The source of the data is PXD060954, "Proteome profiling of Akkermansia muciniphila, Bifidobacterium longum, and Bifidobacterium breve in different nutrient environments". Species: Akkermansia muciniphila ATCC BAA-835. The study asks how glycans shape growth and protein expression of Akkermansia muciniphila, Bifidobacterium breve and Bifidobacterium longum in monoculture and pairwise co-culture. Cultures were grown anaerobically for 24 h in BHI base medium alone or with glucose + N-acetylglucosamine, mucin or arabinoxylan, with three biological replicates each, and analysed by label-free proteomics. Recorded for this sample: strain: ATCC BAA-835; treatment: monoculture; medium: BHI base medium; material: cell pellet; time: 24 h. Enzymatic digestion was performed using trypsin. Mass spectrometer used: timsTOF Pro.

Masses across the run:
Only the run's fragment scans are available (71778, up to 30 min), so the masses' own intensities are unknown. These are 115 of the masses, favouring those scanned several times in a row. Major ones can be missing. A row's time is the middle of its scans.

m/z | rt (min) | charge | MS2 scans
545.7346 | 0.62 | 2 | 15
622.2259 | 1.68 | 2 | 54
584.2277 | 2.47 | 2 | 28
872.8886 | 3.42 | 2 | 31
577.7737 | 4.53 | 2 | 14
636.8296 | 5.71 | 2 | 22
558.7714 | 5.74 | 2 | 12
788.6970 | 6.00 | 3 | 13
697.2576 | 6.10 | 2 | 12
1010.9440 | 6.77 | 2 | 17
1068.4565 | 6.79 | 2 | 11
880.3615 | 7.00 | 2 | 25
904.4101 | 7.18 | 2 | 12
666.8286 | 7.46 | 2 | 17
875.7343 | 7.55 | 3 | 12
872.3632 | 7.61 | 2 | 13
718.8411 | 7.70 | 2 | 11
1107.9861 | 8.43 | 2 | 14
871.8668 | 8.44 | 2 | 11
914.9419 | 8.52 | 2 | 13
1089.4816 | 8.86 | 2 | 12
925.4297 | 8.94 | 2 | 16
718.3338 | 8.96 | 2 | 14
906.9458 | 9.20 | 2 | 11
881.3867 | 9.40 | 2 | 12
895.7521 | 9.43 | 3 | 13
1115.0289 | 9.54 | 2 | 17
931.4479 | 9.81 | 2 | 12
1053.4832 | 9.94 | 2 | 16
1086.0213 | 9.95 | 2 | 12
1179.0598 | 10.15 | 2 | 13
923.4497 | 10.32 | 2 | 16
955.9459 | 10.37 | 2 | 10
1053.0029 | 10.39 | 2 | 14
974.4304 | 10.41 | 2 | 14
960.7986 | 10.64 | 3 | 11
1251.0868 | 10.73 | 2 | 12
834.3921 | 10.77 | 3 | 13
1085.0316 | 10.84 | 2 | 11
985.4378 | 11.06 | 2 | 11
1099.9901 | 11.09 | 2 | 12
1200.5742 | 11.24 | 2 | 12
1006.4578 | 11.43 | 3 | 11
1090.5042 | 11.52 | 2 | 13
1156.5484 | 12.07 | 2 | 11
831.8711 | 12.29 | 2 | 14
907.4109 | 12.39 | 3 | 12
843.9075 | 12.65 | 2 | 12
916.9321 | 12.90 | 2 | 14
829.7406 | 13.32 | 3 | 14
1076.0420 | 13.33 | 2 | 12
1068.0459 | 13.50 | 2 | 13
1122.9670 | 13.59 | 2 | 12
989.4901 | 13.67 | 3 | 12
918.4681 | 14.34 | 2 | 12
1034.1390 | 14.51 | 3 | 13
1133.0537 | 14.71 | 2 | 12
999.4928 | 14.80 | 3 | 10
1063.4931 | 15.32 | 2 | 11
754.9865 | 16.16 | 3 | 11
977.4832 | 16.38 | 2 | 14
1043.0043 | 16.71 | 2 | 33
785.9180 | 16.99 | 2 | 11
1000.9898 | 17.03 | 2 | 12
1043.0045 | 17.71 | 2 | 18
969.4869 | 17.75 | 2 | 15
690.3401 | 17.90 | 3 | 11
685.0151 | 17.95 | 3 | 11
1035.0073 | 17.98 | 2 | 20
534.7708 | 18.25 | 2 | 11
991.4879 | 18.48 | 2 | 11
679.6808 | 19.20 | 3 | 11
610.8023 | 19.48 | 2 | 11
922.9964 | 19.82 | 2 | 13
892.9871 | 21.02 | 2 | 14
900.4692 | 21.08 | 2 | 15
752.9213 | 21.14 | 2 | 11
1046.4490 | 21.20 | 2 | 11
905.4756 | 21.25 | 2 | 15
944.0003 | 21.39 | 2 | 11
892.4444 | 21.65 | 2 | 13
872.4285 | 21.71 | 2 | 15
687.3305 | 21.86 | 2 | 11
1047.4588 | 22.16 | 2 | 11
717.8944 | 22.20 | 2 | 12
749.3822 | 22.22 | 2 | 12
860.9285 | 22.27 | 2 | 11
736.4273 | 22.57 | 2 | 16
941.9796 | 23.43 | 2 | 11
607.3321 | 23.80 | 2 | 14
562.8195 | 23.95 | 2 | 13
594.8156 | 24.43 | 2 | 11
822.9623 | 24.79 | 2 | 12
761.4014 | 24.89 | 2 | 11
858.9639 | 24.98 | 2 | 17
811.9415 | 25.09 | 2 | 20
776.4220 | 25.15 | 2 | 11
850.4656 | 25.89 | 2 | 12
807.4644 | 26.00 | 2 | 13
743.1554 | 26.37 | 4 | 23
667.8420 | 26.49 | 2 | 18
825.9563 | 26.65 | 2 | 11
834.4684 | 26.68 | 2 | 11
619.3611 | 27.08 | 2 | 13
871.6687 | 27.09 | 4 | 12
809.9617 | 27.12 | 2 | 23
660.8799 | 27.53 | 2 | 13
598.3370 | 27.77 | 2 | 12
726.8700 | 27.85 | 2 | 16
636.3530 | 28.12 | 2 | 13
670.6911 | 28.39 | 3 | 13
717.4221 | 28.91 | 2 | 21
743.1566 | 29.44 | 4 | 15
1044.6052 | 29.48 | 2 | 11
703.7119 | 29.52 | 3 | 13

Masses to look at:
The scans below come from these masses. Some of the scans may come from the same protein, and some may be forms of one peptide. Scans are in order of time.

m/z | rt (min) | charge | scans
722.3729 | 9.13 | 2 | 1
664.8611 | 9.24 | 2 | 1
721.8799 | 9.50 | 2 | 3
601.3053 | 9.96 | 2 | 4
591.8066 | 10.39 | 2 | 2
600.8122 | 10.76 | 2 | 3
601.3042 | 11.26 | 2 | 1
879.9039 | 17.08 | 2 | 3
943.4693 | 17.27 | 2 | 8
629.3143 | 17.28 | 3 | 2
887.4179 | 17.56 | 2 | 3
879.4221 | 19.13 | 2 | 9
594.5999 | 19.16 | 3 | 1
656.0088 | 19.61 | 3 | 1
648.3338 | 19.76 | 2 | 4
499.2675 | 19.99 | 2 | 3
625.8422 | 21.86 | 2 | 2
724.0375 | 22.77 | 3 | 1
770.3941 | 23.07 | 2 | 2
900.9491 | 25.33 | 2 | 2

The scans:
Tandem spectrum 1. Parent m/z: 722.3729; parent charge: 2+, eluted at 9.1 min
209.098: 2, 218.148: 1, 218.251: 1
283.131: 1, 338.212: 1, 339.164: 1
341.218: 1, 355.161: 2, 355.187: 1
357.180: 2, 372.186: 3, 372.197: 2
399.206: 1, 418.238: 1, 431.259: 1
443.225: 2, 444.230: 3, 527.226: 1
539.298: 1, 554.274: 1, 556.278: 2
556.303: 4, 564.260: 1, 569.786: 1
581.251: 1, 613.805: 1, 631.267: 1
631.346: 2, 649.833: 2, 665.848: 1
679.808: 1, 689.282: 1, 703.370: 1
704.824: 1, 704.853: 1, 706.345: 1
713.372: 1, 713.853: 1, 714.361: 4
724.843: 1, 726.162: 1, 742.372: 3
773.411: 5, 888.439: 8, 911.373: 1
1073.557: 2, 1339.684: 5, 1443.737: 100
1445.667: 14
Top hit: NKEALN[+0.9840]AAEANVAK
Confidence: almost certain, 99%
Source protein: Thioredoxin domain (Amuc_0147, B2ULU7)
Interpreted peaks:
218.148  y2
431.259  y4
631.346  y6
773.411  y8
888.439  y9
372.186  b3
443.225  b4
556.303  b5
742.372  b7
564.260  b11²⁺
613.805  b12²⁺
355.161  b3-NH3
713.372  p-H2O²⁺
713.853  p-NH3²⁺
1443.737  p

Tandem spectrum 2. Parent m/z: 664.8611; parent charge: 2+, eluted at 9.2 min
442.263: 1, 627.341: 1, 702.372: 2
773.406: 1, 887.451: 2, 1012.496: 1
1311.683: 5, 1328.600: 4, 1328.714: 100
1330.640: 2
Top hit: KEALNAAEANVAK
Confidence: highly likely, 90%
Source protein: Thioredoxin domain (Amuc_0147, B2ULU7)
Interpreted peaks:
702.372  y7
773.406  y8
887.451  y9
442.263  b4
627.341  b6
1012.496  b10
1328.714  p

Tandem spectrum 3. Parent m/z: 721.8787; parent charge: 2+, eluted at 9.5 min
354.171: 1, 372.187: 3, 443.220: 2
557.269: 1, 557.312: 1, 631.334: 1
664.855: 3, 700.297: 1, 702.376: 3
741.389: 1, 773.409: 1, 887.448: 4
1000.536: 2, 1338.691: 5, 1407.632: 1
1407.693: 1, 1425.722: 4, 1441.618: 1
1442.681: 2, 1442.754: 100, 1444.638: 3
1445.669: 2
Against scan 1, the neutral mass is about 0.99 Da lighter. Recurring here: that scan's b3, b4, y6 and y8. Shifted by that mass: that scan's b7 to 741.389, y9 to 887.448.
Top hit: NKEALNAAEANVAK
Confidence: highly likely, 90%
Source protein: Thioredoxin domain (Amuc_0147, B2ULU7)
Interpreted peaks:
631.334  y6
702.376  y7
773.409  y8
887.448  y9
1000.536  y10
664.855  y13²⁺
372.187  b3
443.220  b4
741.389  b7
354.171  b3-H2O
1442.754  p

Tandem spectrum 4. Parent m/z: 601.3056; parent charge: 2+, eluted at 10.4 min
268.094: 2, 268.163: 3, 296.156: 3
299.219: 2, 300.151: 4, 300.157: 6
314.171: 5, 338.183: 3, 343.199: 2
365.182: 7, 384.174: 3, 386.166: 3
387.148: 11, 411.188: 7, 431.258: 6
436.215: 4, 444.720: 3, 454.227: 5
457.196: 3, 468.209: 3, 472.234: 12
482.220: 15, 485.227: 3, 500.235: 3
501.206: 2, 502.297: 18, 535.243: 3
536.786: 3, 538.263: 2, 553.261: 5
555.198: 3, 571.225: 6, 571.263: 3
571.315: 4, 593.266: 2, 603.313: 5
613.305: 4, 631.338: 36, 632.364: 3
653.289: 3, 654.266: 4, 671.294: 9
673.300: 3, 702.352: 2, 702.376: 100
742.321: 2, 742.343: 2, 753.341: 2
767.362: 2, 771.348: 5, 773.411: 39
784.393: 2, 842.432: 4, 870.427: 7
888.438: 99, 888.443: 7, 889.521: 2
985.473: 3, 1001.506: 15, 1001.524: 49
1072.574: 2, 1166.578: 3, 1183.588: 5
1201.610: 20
Relative to scan 1, the neutral mass is about 242.13 Da lighter. Recurring here: scan 1's y4, y6, y8 and y9. Shifted by that mass: scan 1's b5 to 314.171 (b3 here), b7 to 500.235 (b5 here).
Top hit: EALN[+0.9840]AAEANVAK
Confidence: almost certain, 99%
Source protein: Thioredoxin domain (Amuc_0147, B2ULU7)
Interpreted peaks:
431.258  y4
502.297  y5
631.338  y6
702.376  y7
773.411  y8
888.443  y9
444.720  y9²⁺
1001.524  y10
1072.574  y11
536.786  y11²⁺
314.171  b3
500.235  b5
571.263  b6
771.348  b8
870.427  y9-H2O
436.215  y9-NH3²⁺
296.156  b3-H2O
411.188  b4-H2O
482.220  b5-H2O
553.261  b6-H2O
753.341  b8-H2O
1201.610  p
300.157  ALN[+0.9840] internal
386.166  AEAN internal
387.148  N[+0.9840]AAE internal

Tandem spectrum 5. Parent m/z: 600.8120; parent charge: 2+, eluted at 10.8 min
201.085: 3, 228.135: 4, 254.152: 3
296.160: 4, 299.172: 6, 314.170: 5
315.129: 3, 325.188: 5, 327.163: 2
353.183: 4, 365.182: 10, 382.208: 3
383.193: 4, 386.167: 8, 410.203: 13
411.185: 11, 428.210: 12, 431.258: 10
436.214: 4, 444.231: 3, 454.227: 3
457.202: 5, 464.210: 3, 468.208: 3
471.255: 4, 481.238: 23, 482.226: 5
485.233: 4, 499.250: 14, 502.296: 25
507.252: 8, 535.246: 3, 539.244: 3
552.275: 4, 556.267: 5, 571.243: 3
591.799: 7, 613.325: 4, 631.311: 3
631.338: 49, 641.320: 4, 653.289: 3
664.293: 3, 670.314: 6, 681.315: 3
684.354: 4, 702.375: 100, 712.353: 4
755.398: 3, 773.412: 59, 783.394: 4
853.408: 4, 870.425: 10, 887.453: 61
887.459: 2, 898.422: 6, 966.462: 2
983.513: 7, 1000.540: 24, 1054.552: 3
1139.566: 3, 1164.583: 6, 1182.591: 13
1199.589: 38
Relative to scan 4, the neutral mass is about 0.99 Da lighter. Shared peaks include that scan's b3, y4, y5, y6, y7 and y8. Shifted by that mass, divided by the ion's charge: that scan's b5 to 499.250, y9 to 887.459, y9²⁺ to 444.231, y10 to 1000.540.
Top hit: EALNAAEANVAK
Confidence: almost certain, 99%
Source protein: Thioredoxin domain (Amuc_0147, B2ULU7)
Interpreted peaks:
431.258  y4
502.296  y5
631.338  y6
702.375  y7
773.412  y8
887.459  y9
444.231  y9²⁺
1000.540  y10
201.085  b2
314.170  b3
428.210  b4
499.250  b5
613.325  y6-H2O
755.398  y8-H2O
870.425  y9-NH3
983.513  y10-NH3
1054.552  y11-NH3
296.160  b3-H2O
410.203  b4-H2O
411.185  b4-NH3
481.238  b5-H2O
482.226  b5-NH3
552.275  b6-H2O
681.315  b7-H2O
471.255  a5
228.135  LN internal
299.172  ALN internal
315.129  EAN internal
386.167  NAAE internal

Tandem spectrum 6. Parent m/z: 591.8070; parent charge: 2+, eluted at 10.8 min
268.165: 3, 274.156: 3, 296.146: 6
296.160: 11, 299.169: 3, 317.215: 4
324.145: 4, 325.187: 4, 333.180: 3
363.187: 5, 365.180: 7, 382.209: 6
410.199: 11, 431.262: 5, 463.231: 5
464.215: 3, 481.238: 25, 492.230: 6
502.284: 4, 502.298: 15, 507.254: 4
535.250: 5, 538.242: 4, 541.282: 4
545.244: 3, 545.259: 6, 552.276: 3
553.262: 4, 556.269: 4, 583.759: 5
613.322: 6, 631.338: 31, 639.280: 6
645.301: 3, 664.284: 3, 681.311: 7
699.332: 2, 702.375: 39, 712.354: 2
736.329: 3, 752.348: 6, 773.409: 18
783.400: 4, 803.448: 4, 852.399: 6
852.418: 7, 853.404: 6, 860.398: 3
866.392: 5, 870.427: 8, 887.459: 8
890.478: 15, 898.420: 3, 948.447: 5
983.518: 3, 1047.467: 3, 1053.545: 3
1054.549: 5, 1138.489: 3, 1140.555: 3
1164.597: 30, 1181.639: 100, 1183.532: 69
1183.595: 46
Against scan 5, the neutral mass is about 18.01 Da lighter. Shared peaks include scan 5's y4, y5, y6, y7, y8 and y9. Moved by the same mass: scan 5's b3 to 296.160, b4 to 410.199, b5 to 481.238.
Top hit: [-18.0106]-EALNAAEANVAK
Confidence: more likely than not, 75%
Source protein: Thioredoxin domain (Amuc_0147, B2ULU7), if the peptide is right
Interpreted peaks:
317.215  y3
431.262  y4
502.298  y5
631.338  y6
702.375  y7
773.409  y8
887.459  y9
296.160  b3
410.199  b4
481.238  b5
552.276  b6
681.311  b7
752.348  b8
866.392  b9
613.322  y6-H2O
870.427  y9-NH3
983.518  y10-NH3
1053.545  y11-H2O
1054.549  y11-NH3
463.231  b5-H2O
464.215  b5-NH3
535.250  b6-NH3
664.284  b7-NH3
948.447  b10-NH3
268.165  a3
382.209  a4
299.169  ALN internal

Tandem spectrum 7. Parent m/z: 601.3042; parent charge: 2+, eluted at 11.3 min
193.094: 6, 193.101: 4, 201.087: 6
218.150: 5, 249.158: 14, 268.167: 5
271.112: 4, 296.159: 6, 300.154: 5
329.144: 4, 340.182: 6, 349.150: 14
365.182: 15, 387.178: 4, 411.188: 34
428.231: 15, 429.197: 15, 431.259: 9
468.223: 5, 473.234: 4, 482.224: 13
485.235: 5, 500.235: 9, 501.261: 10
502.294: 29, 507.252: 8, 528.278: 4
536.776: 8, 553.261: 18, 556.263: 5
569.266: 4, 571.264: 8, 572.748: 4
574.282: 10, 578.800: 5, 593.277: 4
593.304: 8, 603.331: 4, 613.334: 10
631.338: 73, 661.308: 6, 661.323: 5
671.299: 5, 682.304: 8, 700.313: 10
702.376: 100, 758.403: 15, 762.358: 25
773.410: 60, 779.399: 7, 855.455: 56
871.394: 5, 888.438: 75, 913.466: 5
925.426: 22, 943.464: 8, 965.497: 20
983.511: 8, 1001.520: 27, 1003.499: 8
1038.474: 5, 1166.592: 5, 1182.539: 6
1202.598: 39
The same precursor as scan 4. Shared peaks include that scan's y4, y5, y6, y7, y8, y9, y10 and y11²⁺.
Top hit: EALN[+0.9840]AAEANVAK
Confidence: almost certain, 99%
Source protein: Thioredoxin domain (Amuc_0147, B2ULU7)
Interpreted peaks:
218.150  y2
431.259  y4
502.294  y5
631.338  y6
702.376  y7
773.410  y8
888.438  y9
1001.520  y10
501.261  y10²⁺
536.776  y11²⁺
201.087  b2
429.197  b4
500.235  b5
571.264  b6
700.313  b7
613.334  y6-H2O
983.511  y10-H2O
528.278  y11-NH3²⁺
296.159  b3-H2O
411.188  b4-H2O
482.224  b5-H2O
553.261  b6-H2O
682.304  b7-H2O
1038.474  b11-NH3
300.154  ALN[+0.9840] internal

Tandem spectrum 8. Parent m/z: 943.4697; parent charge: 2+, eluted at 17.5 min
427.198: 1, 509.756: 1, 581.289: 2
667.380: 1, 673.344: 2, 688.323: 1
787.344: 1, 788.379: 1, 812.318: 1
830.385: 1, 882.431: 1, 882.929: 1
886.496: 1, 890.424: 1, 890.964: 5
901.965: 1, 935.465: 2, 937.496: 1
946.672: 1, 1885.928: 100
Top hit: KLAPQEYVDNFYGDVK
Confidence: about even, 60%
Source protein: Thioredoxin domain (Amuc_0147, B2ULU7), if the peptide is right
Interpreted peaks:
581.289  y5
667.380  b6
1885.928  p

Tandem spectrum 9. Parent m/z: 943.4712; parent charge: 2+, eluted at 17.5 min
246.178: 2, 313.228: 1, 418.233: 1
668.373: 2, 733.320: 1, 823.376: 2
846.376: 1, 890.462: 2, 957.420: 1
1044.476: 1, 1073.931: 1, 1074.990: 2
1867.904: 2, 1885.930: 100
Top hit: KLAPQEYVDNFYGDVK
Confidence: more likely than not, 80%
Source protein: Thioredoxin domain (Amuc_0147, B2ULU7), if the peptide is right
Interpreted peaks:
246.178  y2
418.233  y4
957.420  y8
313.228  b3
1885.930  p

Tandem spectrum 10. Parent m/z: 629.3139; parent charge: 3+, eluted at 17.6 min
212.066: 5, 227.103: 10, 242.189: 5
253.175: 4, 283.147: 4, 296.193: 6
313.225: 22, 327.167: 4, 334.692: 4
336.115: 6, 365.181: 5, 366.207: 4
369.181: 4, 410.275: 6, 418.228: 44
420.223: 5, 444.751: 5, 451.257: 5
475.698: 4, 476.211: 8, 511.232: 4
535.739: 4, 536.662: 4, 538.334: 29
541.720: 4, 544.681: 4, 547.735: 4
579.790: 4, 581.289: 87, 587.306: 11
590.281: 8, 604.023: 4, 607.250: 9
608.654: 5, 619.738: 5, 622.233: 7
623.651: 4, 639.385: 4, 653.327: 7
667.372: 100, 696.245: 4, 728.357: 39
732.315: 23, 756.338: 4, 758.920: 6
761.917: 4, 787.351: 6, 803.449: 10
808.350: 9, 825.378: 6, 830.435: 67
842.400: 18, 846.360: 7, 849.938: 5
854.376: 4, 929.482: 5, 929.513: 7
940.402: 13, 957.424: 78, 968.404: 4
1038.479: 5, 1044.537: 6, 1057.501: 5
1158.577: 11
Top hit: KLAPQEYVDNFYGDVK
Confidence: almost certain, 99%
Source protein: Thioredoxin domain (Amuc_0147, B2ULU7)
Interpreted peaks:
418.228  y4
581.289  y5
728.357  y6
842.400  y7
957.424  y8
787.351  y13²⁺
242.189  b2
313.225  b3
410.275  b4
538.334  b5
667.372  b6
830.435  b7
929.513  b8
1044.537  b9
1158.577  b10
579.790  b10²⁺
653.327  b11²⁺
825.378  y7-NH3
940.402  y8-NH3
1038.479  y9-H2O
296.193  b3-NH3
623.651  p-NH3³⁺
476.211  VDNF internal
732.315  PQEYVD internal

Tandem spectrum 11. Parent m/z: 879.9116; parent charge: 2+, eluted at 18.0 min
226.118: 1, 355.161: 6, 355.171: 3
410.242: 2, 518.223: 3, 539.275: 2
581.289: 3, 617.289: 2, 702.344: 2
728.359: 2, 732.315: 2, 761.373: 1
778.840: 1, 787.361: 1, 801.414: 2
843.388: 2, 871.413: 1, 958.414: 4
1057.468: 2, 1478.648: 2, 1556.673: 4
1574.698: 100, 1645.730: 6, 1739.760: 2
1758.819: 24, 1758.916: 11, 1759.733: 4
Top hit: LAPQEYVDN[+0.9840]FYGDVK
Confidence: almost certain, 99%
Source protein: Thioredoxin domain (Amuc_0147, B2ULU7)
Interpreted peaks:
581.289  y5
728.359  y6
843.388  y7
958.414  y8
1057.468  y9
1574.698  y13
1645.730  y14
410.242  b4
539.275  b5
702.344  b6
801.414  b7
1556.673  y13-H2O
778.840  y13-H2O²⁺
871.413  p-NH3²⁺
1758.819  p
226.118  PQ internal
355.161  PQE internal
518.223  PQEY internal
617.289  PQEYV internal
732.315  PQEYVD internal

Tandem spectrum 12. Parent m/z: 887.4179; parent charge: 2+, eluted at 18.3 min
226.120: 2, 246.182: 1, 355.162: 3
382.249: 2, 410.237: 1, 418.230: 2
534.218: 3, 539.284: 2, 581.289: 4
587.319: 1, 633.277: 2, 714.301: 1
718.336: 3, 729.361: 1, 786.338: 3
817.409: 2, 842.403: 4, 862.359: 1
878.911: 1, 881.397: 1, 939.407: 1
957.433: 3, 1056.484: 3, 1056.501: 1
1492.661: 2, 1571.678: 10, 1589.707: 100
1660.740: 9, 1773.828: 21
Top hit: unassigned

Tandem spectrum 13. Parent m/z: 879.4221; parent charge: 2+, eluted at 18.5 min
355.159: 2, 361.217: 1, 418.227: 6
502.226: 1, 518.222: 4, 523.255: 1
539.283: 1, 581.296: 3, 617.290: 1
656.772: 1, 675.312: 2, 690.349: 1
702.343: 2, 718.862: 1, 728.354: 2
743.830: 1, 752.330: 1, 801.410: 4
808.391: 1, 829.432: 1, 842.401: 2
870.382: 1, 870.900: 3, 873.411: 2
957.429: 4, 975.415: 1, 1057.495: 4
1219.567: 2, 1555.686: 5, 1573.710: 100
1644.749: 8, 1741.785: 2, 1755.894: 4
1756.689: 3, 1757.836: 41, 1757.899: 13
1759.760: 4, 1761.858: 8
Against scan 11, this peptide measures about 0.98 Da lighter. Recurring here: that scan's b5, b6, b7, y5 and y6. Moved by the same mass: scan 11's y7 to 842.401, y8 to 957.429, y13 to 1573.710, y14 to 1644.749.
Top hit: LAPQEYVDNFYGDVK
Confidence: almost certain, 99%
Source protein: Thioredoxin domain (Amuc_0147, B2ULU7)
Interpreted peaks:
418.227  y4
581.296  y5
728.354  y6
842.401  y7
957.429  y8
1219.567  y10
1573.710  y13
1644.749  y14
539.283  b5
702.343  b6
801.410  b7
1555.686  y13-H2O
870.900  p-NH3²⁺
1757.836  p
355.159  PQE internal
518.222  PQEY internal
617.290  PQEYV internal

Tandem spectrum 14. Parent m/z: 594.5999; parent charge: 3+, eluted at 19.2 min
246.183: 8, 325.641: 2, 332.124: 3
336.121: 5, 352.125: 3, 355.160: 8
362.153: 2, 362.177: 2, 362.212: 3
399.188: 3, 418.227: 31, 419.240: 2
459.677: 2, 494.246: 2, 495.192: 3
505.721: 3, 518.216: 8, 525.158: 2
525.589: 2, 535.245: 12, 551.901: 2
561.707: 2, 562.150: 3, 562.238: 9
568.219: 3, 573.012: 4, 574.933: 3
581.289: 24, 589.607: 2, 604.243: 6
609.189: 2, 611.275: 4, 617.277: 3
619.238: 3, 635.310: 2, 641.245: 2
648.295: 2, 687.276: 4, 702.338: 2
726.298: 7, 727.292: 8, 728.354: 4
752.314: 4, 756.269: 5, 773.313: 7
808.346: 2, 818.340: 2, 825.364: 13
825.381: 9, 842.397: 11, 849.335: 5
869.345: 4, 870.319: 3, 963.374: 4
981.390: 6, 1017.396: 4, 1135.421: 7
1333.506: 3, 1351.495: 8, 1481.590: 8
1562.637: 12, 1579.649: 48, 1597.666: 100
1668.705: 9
Against scan 13, the neutral mass is about 23.95 Da heavier. Shared peaks include scan 13's y4, y5, y6 and y7. Shifted by that mass: that scan's b6 to 726.298, b7 to 825.364, y13 to 1597.666, y14 to 1668.705.
Top hit: LAPQEYVDNFYGDVK and an aluminium ion in place of three protons (+23.958 Da), position not fixed by the fragments
Confidence: highly likely, 90%
Source protein: Thioredoxin domain (Amuc_0147, B2ULU7)
Interpreted peaks:
246.183  y2
418.227  y4
581.289  y5
728.354  y6
842.397  y7
1597.666  y13
1668.705  y14
726.298  b6
825.364  b7
825.381  y7-NH3
1579.649  y13-H2O
808.346  b7-NH3
641.245  PQE[+23.9581]YV internal
756.269  PQE[+23.9581]YVD internal

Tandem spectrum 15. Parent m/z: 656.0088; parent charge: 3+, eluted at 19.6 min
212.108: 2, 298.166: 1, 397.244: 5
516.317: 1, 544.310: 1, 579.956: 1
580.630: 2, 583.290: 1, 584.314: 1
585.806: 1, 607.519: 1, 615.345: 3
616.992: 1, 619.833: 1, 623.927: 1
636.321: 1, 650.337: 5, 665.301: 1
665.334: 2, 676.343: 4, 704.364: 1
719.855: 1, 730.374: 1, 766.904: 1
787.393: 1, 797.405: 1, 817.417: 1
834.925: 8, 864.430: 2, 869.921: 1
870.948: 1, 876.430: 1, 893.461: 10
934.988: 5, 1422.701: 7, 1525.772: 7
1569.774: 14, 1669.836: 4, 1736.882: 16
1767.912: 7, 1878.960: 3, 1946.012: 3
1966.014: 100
Top hit: PTVVFADASGKPFGGFVGGR
Confidence: highly likely, 90%
Source protein: Thioredoxin domain (Amuc_0147, B2ULU7)
Interpreted peaks:
893.461  y9
676.343  y14²⁺
1422.701  y15
1569.774  y16
834.925  y17²⁺
1767.912  y18
934.988  y19²⁺
397.244  b4
544.310  b5
615.345  b6
730.374  b7
585.806  b12²⁺
876.430  y9-NH3
516.317  a5
650.337  p-NH3³⁺
1966.014  p

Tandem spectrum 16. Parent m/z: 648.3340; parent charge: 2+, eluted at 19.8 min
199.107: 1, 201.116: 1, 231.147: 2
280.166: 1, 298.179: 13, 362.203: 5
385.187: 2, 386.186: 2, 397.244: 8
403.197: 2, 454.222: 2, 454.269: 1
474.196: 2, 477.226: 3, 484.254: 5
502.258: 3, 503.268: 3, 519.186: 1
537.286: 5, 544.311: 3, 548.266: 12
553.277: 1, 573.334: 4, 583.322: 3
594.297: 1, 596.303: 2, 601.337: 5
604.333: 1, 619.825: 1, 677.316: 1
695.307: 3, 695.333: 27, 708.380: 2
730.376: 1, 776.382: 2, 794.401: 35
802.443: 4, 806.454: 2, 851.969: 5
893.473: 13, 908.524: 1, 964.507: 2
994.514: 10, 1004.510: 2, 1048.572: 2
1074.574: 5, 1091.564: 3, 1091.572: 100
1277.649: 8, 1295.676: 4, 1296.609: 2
Top hit: GFPTVVFADASGK
Confidence: almost certain, 99%
Source protein: Thioredoxin domain (Amuc_0147, B2ULU7)
Interpreted peaks:
362.203  y4
477.226  y5
548.266  y6
695.333  y7
794.401  y8
893.473  y9
994.514  y10
1091.572  y11
619.825  y12²⁺
403.197  b4
502.258  b5
601.337  b6
677.316  y7-H2O
776.382  y8-H2O
537.286  y11-H2O²⁺
385.187  b4-H2O
484.254  b5-H2O
583.322  b6-H2O
573.334  a6
199.107  PT internal
397.244  PTVV internal
544.311  PTVVF internal

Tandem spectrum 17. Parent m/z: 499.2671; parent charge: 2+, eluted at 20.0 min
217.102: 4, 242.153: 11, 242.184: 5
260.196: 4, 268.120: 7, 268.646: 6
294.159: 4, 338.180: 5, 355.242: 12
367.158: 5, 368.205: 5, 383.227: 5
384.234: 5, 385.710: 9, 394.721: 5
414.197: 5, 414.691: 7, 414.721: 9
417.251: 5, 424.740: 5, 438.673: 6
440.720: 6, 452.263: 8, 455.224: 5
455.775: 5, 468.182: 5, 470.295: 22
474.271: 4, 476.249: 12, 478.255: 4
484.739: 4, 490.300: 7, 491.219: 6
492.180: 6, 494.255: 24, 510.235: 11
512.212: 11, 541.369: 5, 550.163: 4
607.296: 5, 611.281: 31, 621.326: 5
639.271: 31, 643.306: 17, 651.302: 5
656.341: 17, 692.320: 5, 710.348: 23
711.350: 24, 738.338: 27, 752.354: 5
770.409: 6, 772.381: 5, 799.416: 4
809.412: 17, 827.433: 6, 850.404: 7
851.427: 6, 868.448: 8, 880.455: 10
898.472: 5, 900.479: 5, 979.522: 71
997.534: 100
Top hit: VAALMEVLK and an aluminium ion in place of three protons (+23.958 Da), position not fixed by the fragments
Confidence: highly likely, 90%
Source protein: Thioredoxin domain (Amuc_0147, B2ULU7)
Interpreted peaks:
260.196  y2
643.306  y5
827.433  y7
898.472  y8
242.153  b3
639.271  b6
738.338  b7
851.427  b8
494.255  y4-H2O
809.412  y7-H2O
880.455  y8-H2O
611.281  a6
710.348  a7
997.534  p

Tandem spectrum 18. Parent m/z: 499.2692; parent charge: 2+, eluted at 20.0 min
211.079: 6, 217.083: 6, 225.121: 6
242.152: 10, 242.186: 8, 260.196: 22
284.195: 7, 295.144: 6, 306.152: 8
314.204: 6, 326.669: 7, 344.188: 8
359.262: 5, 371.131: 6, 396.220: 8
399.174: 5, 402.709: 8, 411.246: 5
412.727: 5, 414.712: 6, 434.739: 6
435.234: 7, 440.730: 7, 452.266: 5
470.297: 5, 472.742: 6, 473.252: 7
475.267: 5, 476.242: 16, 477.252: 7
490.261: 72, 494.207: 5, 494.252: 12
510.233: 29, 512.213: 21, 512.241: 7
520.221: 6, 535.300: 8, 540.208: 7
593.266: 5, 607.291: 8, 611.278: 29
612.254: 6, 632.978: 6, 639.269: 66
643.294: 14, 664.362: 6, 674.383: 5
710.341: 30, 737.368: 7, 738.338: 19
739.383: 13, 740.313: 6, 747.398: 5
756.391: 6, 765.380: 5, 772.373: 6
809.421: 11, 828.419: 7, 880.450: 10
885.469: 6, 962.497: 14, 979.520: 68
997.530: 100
The same precursor as scan 17 and at about the same time. The peaks in common include that scan's b3, b6, b7, y2 and y5.
Top hit: VAALMEVLK with an aluminium ion in place of three protons (+23.958 Da) (unlocalised)
Confidence: highly likely, 90%
Source protein: Thioredoxin domain (Amuc_0147, B2ULU7)
Interpreted peaks:
260.196  y2
359.262  y3
643.294  y5
756.391  y6
242.152  b3
639.269  b6
738.338  b7
242.186  y2-H2O
494.252  y4-H2O
809.421  y7-H2O
880.450  y8-H2O
440.730  y8-H2O²⁺
611.278  a6
710.341  a7
490.261  p-H2O²⁺
997.530  p

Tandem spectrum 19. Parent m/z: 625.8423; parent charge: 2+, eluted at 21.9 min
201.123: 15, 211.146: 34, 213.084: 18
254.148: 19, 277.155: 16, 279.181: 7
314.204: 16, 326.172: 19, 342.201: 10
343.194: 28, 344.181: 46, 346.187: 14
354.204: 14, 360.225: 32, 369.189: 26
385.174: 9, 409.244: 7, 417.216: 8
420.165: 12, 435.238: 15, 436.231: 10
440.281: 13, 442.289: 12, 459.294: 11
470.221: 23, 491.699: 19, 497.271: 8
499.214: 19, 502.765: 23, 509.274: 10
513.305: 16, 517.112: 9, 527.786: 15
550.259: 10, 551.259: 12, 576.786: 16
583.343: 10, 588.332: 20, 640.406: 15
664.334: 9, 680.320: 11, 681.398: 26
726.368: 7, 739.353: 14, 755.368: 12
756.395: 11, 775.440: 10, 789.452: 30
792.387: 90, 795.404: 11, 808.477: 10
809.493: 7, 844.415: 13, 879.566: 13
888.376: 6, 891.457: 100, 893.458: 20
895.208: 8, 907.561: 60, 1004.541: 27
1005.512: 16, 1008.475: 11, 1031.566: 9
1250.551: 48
Top hit: FVLVELDYPR
Confidence: almost certain, 99%
Source protein: Thioredoxin domain (Amuc_0147, B2ULU7)
Interpreted peaks:
435.238  y3
550.259  y4
792.387  y6
891.457  y7
1004.541  y8
502.765  y8²⁺
360.225  b3
459.294  b4
588.332  b5
342.201  LVE internal

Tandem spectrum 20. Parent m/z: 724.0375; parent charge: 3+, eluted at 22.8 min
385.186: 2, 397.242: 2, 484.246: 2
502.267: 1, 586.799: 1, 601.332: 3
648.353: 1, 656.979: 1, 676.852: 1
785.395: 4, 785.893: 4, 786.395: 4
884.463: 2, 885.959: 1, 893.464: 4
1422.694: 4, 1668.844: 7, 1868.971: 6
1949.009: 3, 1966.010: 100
Compared with scan 15, the neutral mass is about 204.09 Da heavier. Recurring here: scan 15's y9 and y15. Moved by the same mass: scan 15's b4 to 601.332 (b6 here).
Top hit: GFPTVVFADASGKPFGGFVGGR
Confidence: highly likely, 90%
Source protein: Thioredoxin domain (Amuc_0147, B2ULU7)
Interpreted peaks:
893.464  y9
1422.694  y15
785.395  y16²⁺
1668.844  y17
884.463  y18²⁺
1868.971  y19
1966.010  y20
502.267  b5
601.332  b6
1949.009  y20-NH3
385.186  b4-H2O
484.246  b5-H2O
397.242  PTVV internal
785.893  y16²⁺ iso1
786.395  y16²⁺ iso2

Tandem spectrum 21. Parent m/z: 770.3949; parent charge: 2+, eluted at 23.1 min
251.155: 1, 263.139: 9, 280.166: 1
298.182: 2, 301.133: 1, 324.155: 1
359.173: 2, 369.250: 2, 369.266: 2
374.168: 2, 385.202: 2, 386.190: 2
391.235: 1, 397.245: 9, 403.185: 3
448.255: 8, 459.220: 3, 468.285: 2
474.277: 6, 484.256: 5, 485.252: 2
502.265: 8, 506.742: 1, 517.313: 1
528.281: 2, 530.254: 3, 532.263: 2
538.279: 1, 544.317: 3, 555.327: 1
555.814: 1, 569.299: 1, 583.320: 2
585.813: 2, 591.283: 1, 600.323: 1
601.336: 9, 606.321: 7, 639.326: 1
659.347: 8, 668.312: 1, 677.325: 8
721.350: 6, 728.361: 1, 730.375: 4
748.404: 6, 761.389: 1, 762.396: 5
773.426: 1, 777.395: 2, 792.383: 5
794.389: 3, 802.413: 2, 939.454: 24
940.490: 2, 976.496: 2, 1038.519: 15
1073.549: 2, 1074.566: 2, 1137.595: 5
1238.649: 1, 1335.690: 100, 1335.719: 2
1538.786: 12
Against scan 16, this peptide measures about 244.12 Da heavier. Recurring here: scan 16's b5 and b6. Shifted by that mass: scan 16's y4 to 606.321 (y6 here), y5 to 721.350 (y7 here), y6 to 792.383 (y8 here), y7 to 939.454 (y9 here), y8 to 1038.519 (y10 here).
Top hit: GFPTVVFADASGKPF
Confidence: almost certain, 99%
Source protein: Thioredoxin domain (Amuc_0147, B2ULU7)
Interpreted peaks:
263.139  y2
391.235  y3
448.255  y4
606.321  y6
721.350  y7
792.383  y8
939.454  y9
1038.519  y10
1137.595  y11
569.299  y11²⁺
1238.649  y12
1335.690  y13
502.265  b5
601.336  b6
748.404  b7
639.326  b13²⁺
659.347  y13-H2O²⁺
484.256  b5-H2O
583.320  b6-H2O
761.389  p-H2O²⁺
397.245  PTVV internal

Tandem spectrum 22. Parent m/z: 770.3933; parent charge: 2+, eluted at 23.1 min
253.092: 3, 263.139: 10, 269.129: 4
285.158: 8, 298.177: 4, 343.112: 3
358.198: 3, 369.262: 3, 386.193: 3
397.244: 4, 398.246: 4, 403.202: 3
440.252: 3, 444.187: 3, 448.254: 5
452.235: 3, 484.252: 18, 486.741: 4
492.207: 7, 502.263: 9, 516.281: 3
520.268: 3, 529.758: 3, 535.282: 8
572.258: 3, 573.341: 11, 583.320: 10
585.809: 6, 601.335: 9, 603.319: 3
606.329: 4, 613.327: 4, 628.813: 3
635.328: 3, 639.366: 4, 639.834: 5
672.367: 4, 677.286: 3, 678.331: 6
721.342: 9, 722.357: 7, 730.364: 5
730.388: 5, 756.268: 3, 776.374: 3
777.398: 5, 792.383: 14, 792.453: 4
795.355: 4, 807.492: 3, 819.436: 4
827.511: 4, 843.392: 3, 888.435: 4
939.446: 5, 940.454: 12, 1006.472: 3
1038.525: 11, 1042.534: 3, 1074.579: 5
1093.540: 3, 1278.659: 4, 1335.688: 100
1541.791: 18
Same precursor as scan 21 and at about the same time. Recurring here: that scan's y2, y4, y6, y7, y8, y9, y10 and y13.
Top hit: GFPTVVFADASGKPF
Confidence: almost certain, 99%
Source protein: Thioredoxin domain (Amuc_0147, B2ULU7)
Interpreted peaks:
263.139  y2
448.254  y4
535.282  y5
606.329  y6
721.342  y7
792.383  y8
939.446  y9
1038.525  y10
1335.688  y13
403.202  b4
502.263  b5
601.335  b6
819.436  b8
484.252  b5-H2O
583.320  b6-H2O
730.388  b7-H2O
573.341  a6
298.177  PTV internal
397.244  PTVV internal

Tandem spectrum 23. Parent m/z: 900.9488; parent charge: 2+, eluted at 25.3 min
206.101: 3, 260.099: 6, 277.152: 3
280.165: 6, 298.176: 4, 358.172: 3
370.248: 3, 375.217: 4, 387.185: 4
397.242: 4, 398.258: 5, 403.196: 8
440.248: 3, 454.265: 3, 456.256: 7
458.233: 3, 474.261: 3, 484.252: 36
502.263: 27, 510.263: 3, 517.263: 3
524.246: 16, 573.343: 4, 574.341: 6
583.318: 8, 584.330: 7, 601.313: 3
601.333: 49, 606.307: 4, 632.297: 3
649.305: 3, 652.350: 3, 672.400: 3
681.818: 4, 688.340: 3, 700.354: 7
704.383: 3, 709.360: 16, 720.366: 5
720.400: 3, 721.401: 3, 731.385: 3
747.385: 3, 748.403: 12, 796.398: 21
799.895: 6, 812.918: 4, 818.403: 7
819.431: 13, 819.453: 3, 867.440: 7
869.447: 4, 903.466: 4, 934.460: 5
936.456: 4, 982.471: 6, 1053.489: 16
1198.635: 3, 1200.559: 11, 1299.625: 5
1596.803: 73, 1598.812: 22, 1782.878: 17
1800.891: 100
Relative to scan 21, this peptide measures about 261.11 Da heavier. The peaks in common include that scan's b5, b6 and b7. Moved by the same mass: scan 21's y2 to 524.246 (y5 here), y3 to 652.350 (y6 here), y4 to 709.360 (y7 here), y6 to 867.440 (y9 here), y7 to 982.471 (y10 here).
Top hit: GFPTVVFADASGKPFGGF
Confidence: almost certain, 99%
Source protein: Thioredoxin domain (Amuc_0147, B2ULU7)
Interpreted peaks:
524.246  y5
652.350  y6
709.360  y7
796.398  y8
867.440  y9
982.471  y10
1053.489  y11
1200.559  y12
1299.625  y13
1596.803  y16
403.196  b4
502.263  b5
601.333  b6
748.403  b7
819.431  b8
934.460  b9
818.403  b17²⁺
484.252  b5-H2O
583.318  b6-H2O
720.400  a7
1800.891  p
280.165  PTV-H2O internal
298.176  PTV internal
397.242  PTVV internal

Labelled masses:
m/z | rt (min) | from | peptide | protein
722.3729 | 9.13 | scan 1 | NKEALN[+0.9840]AAEANVAK | Thioredoxin domain (B2ULU7)
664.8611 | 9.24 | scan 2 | KEALNAAEANVAK | Thioredoxin domain (B2ULU7)
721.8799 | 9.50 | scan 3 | NKEALNAAEANVAK | Thioredoxin domain (B2ULU7)
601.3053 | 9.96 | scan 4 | EALN[+0.9840]AAEANVAK | Thioredoxin domain (B2ULU7)
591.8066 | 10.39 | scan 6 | [-18.0106]-EALNAAEANVAK (uncertain) | Thioredoxin domain (B2ULU7), if the peptide is right
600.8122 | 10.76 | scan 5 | EALNAAEANVAK | Thioredoxin domain (B2ULU7)
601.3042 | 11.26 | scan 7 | EALN[+0.9840]AAEANVAK | Thioredoxin domain (B2ULU7)
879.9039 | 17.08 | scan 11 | LAPQEYVDN[+0.9840]FYGDVK | Thioredoxin domain (B2ULU7)
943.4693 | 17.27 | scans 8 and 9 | KLAPQEYVDNFYGDVK (uncertain) | Thioredoxin domain (B2ULU7), if the peptide is right
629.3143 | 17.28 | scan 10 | KLAPQEYVDNFYGDVK | Thioredoxin domain (B2ULU7)
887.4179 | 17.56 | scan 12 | unknown | -
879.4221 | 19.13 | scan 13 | LAPQEYVDNFYGDVK | Thioredoxin domain (B2ULU7)
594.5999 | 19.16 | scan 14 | LAPQEYVDNFYGDVK with an aluminium ion in place of three protons (+23.958 Da) (unlocalised) | Thioredoxin domain (B2ULU7)
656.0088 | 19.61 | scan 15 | PTVVFADASGKPFGGFVGGR | Thioredoxin domain (B2ULU7)
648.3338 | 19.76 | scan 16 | GFPTVVFADASGK | Thioredoxin domain (B2ULU7)
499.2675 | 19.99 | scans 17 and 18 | VAALMEVLK + an aluminium ion in place of three protons (+23.958 Da) (site open) | Thioredoxin domain (B2ULU7)
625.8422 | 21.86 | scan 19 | FVLVELDYPR | Thioredoxin domain (B2ULU7)
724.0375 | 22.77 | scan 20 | GFPTVVFADASGKPFGGFVGGR | Thioredoxin domain (B2ULU7)
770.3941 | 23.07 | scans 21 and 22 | GFPTVVFADASGKPF | Thioredoxin domain (B2ULU7)
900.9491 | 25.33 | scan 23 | GFPTVVFADASGKPFGGF | Thioredoxin domain (B2ULU7)

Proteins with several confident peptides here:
- Scans 1, 2, 3, 4, 5, 7, 10, 11, 13, 14, 15, 16, 17, 18, 19, 20, 21, 22 and 23: 12 peptides of Thioredoxin domain (Amuc_0147, B2ULU7). These scans cover residues 75-84, 107-128, 143-156 and 164-187 of its 321 residues. Scans 6, 8 and 9 may belong here too.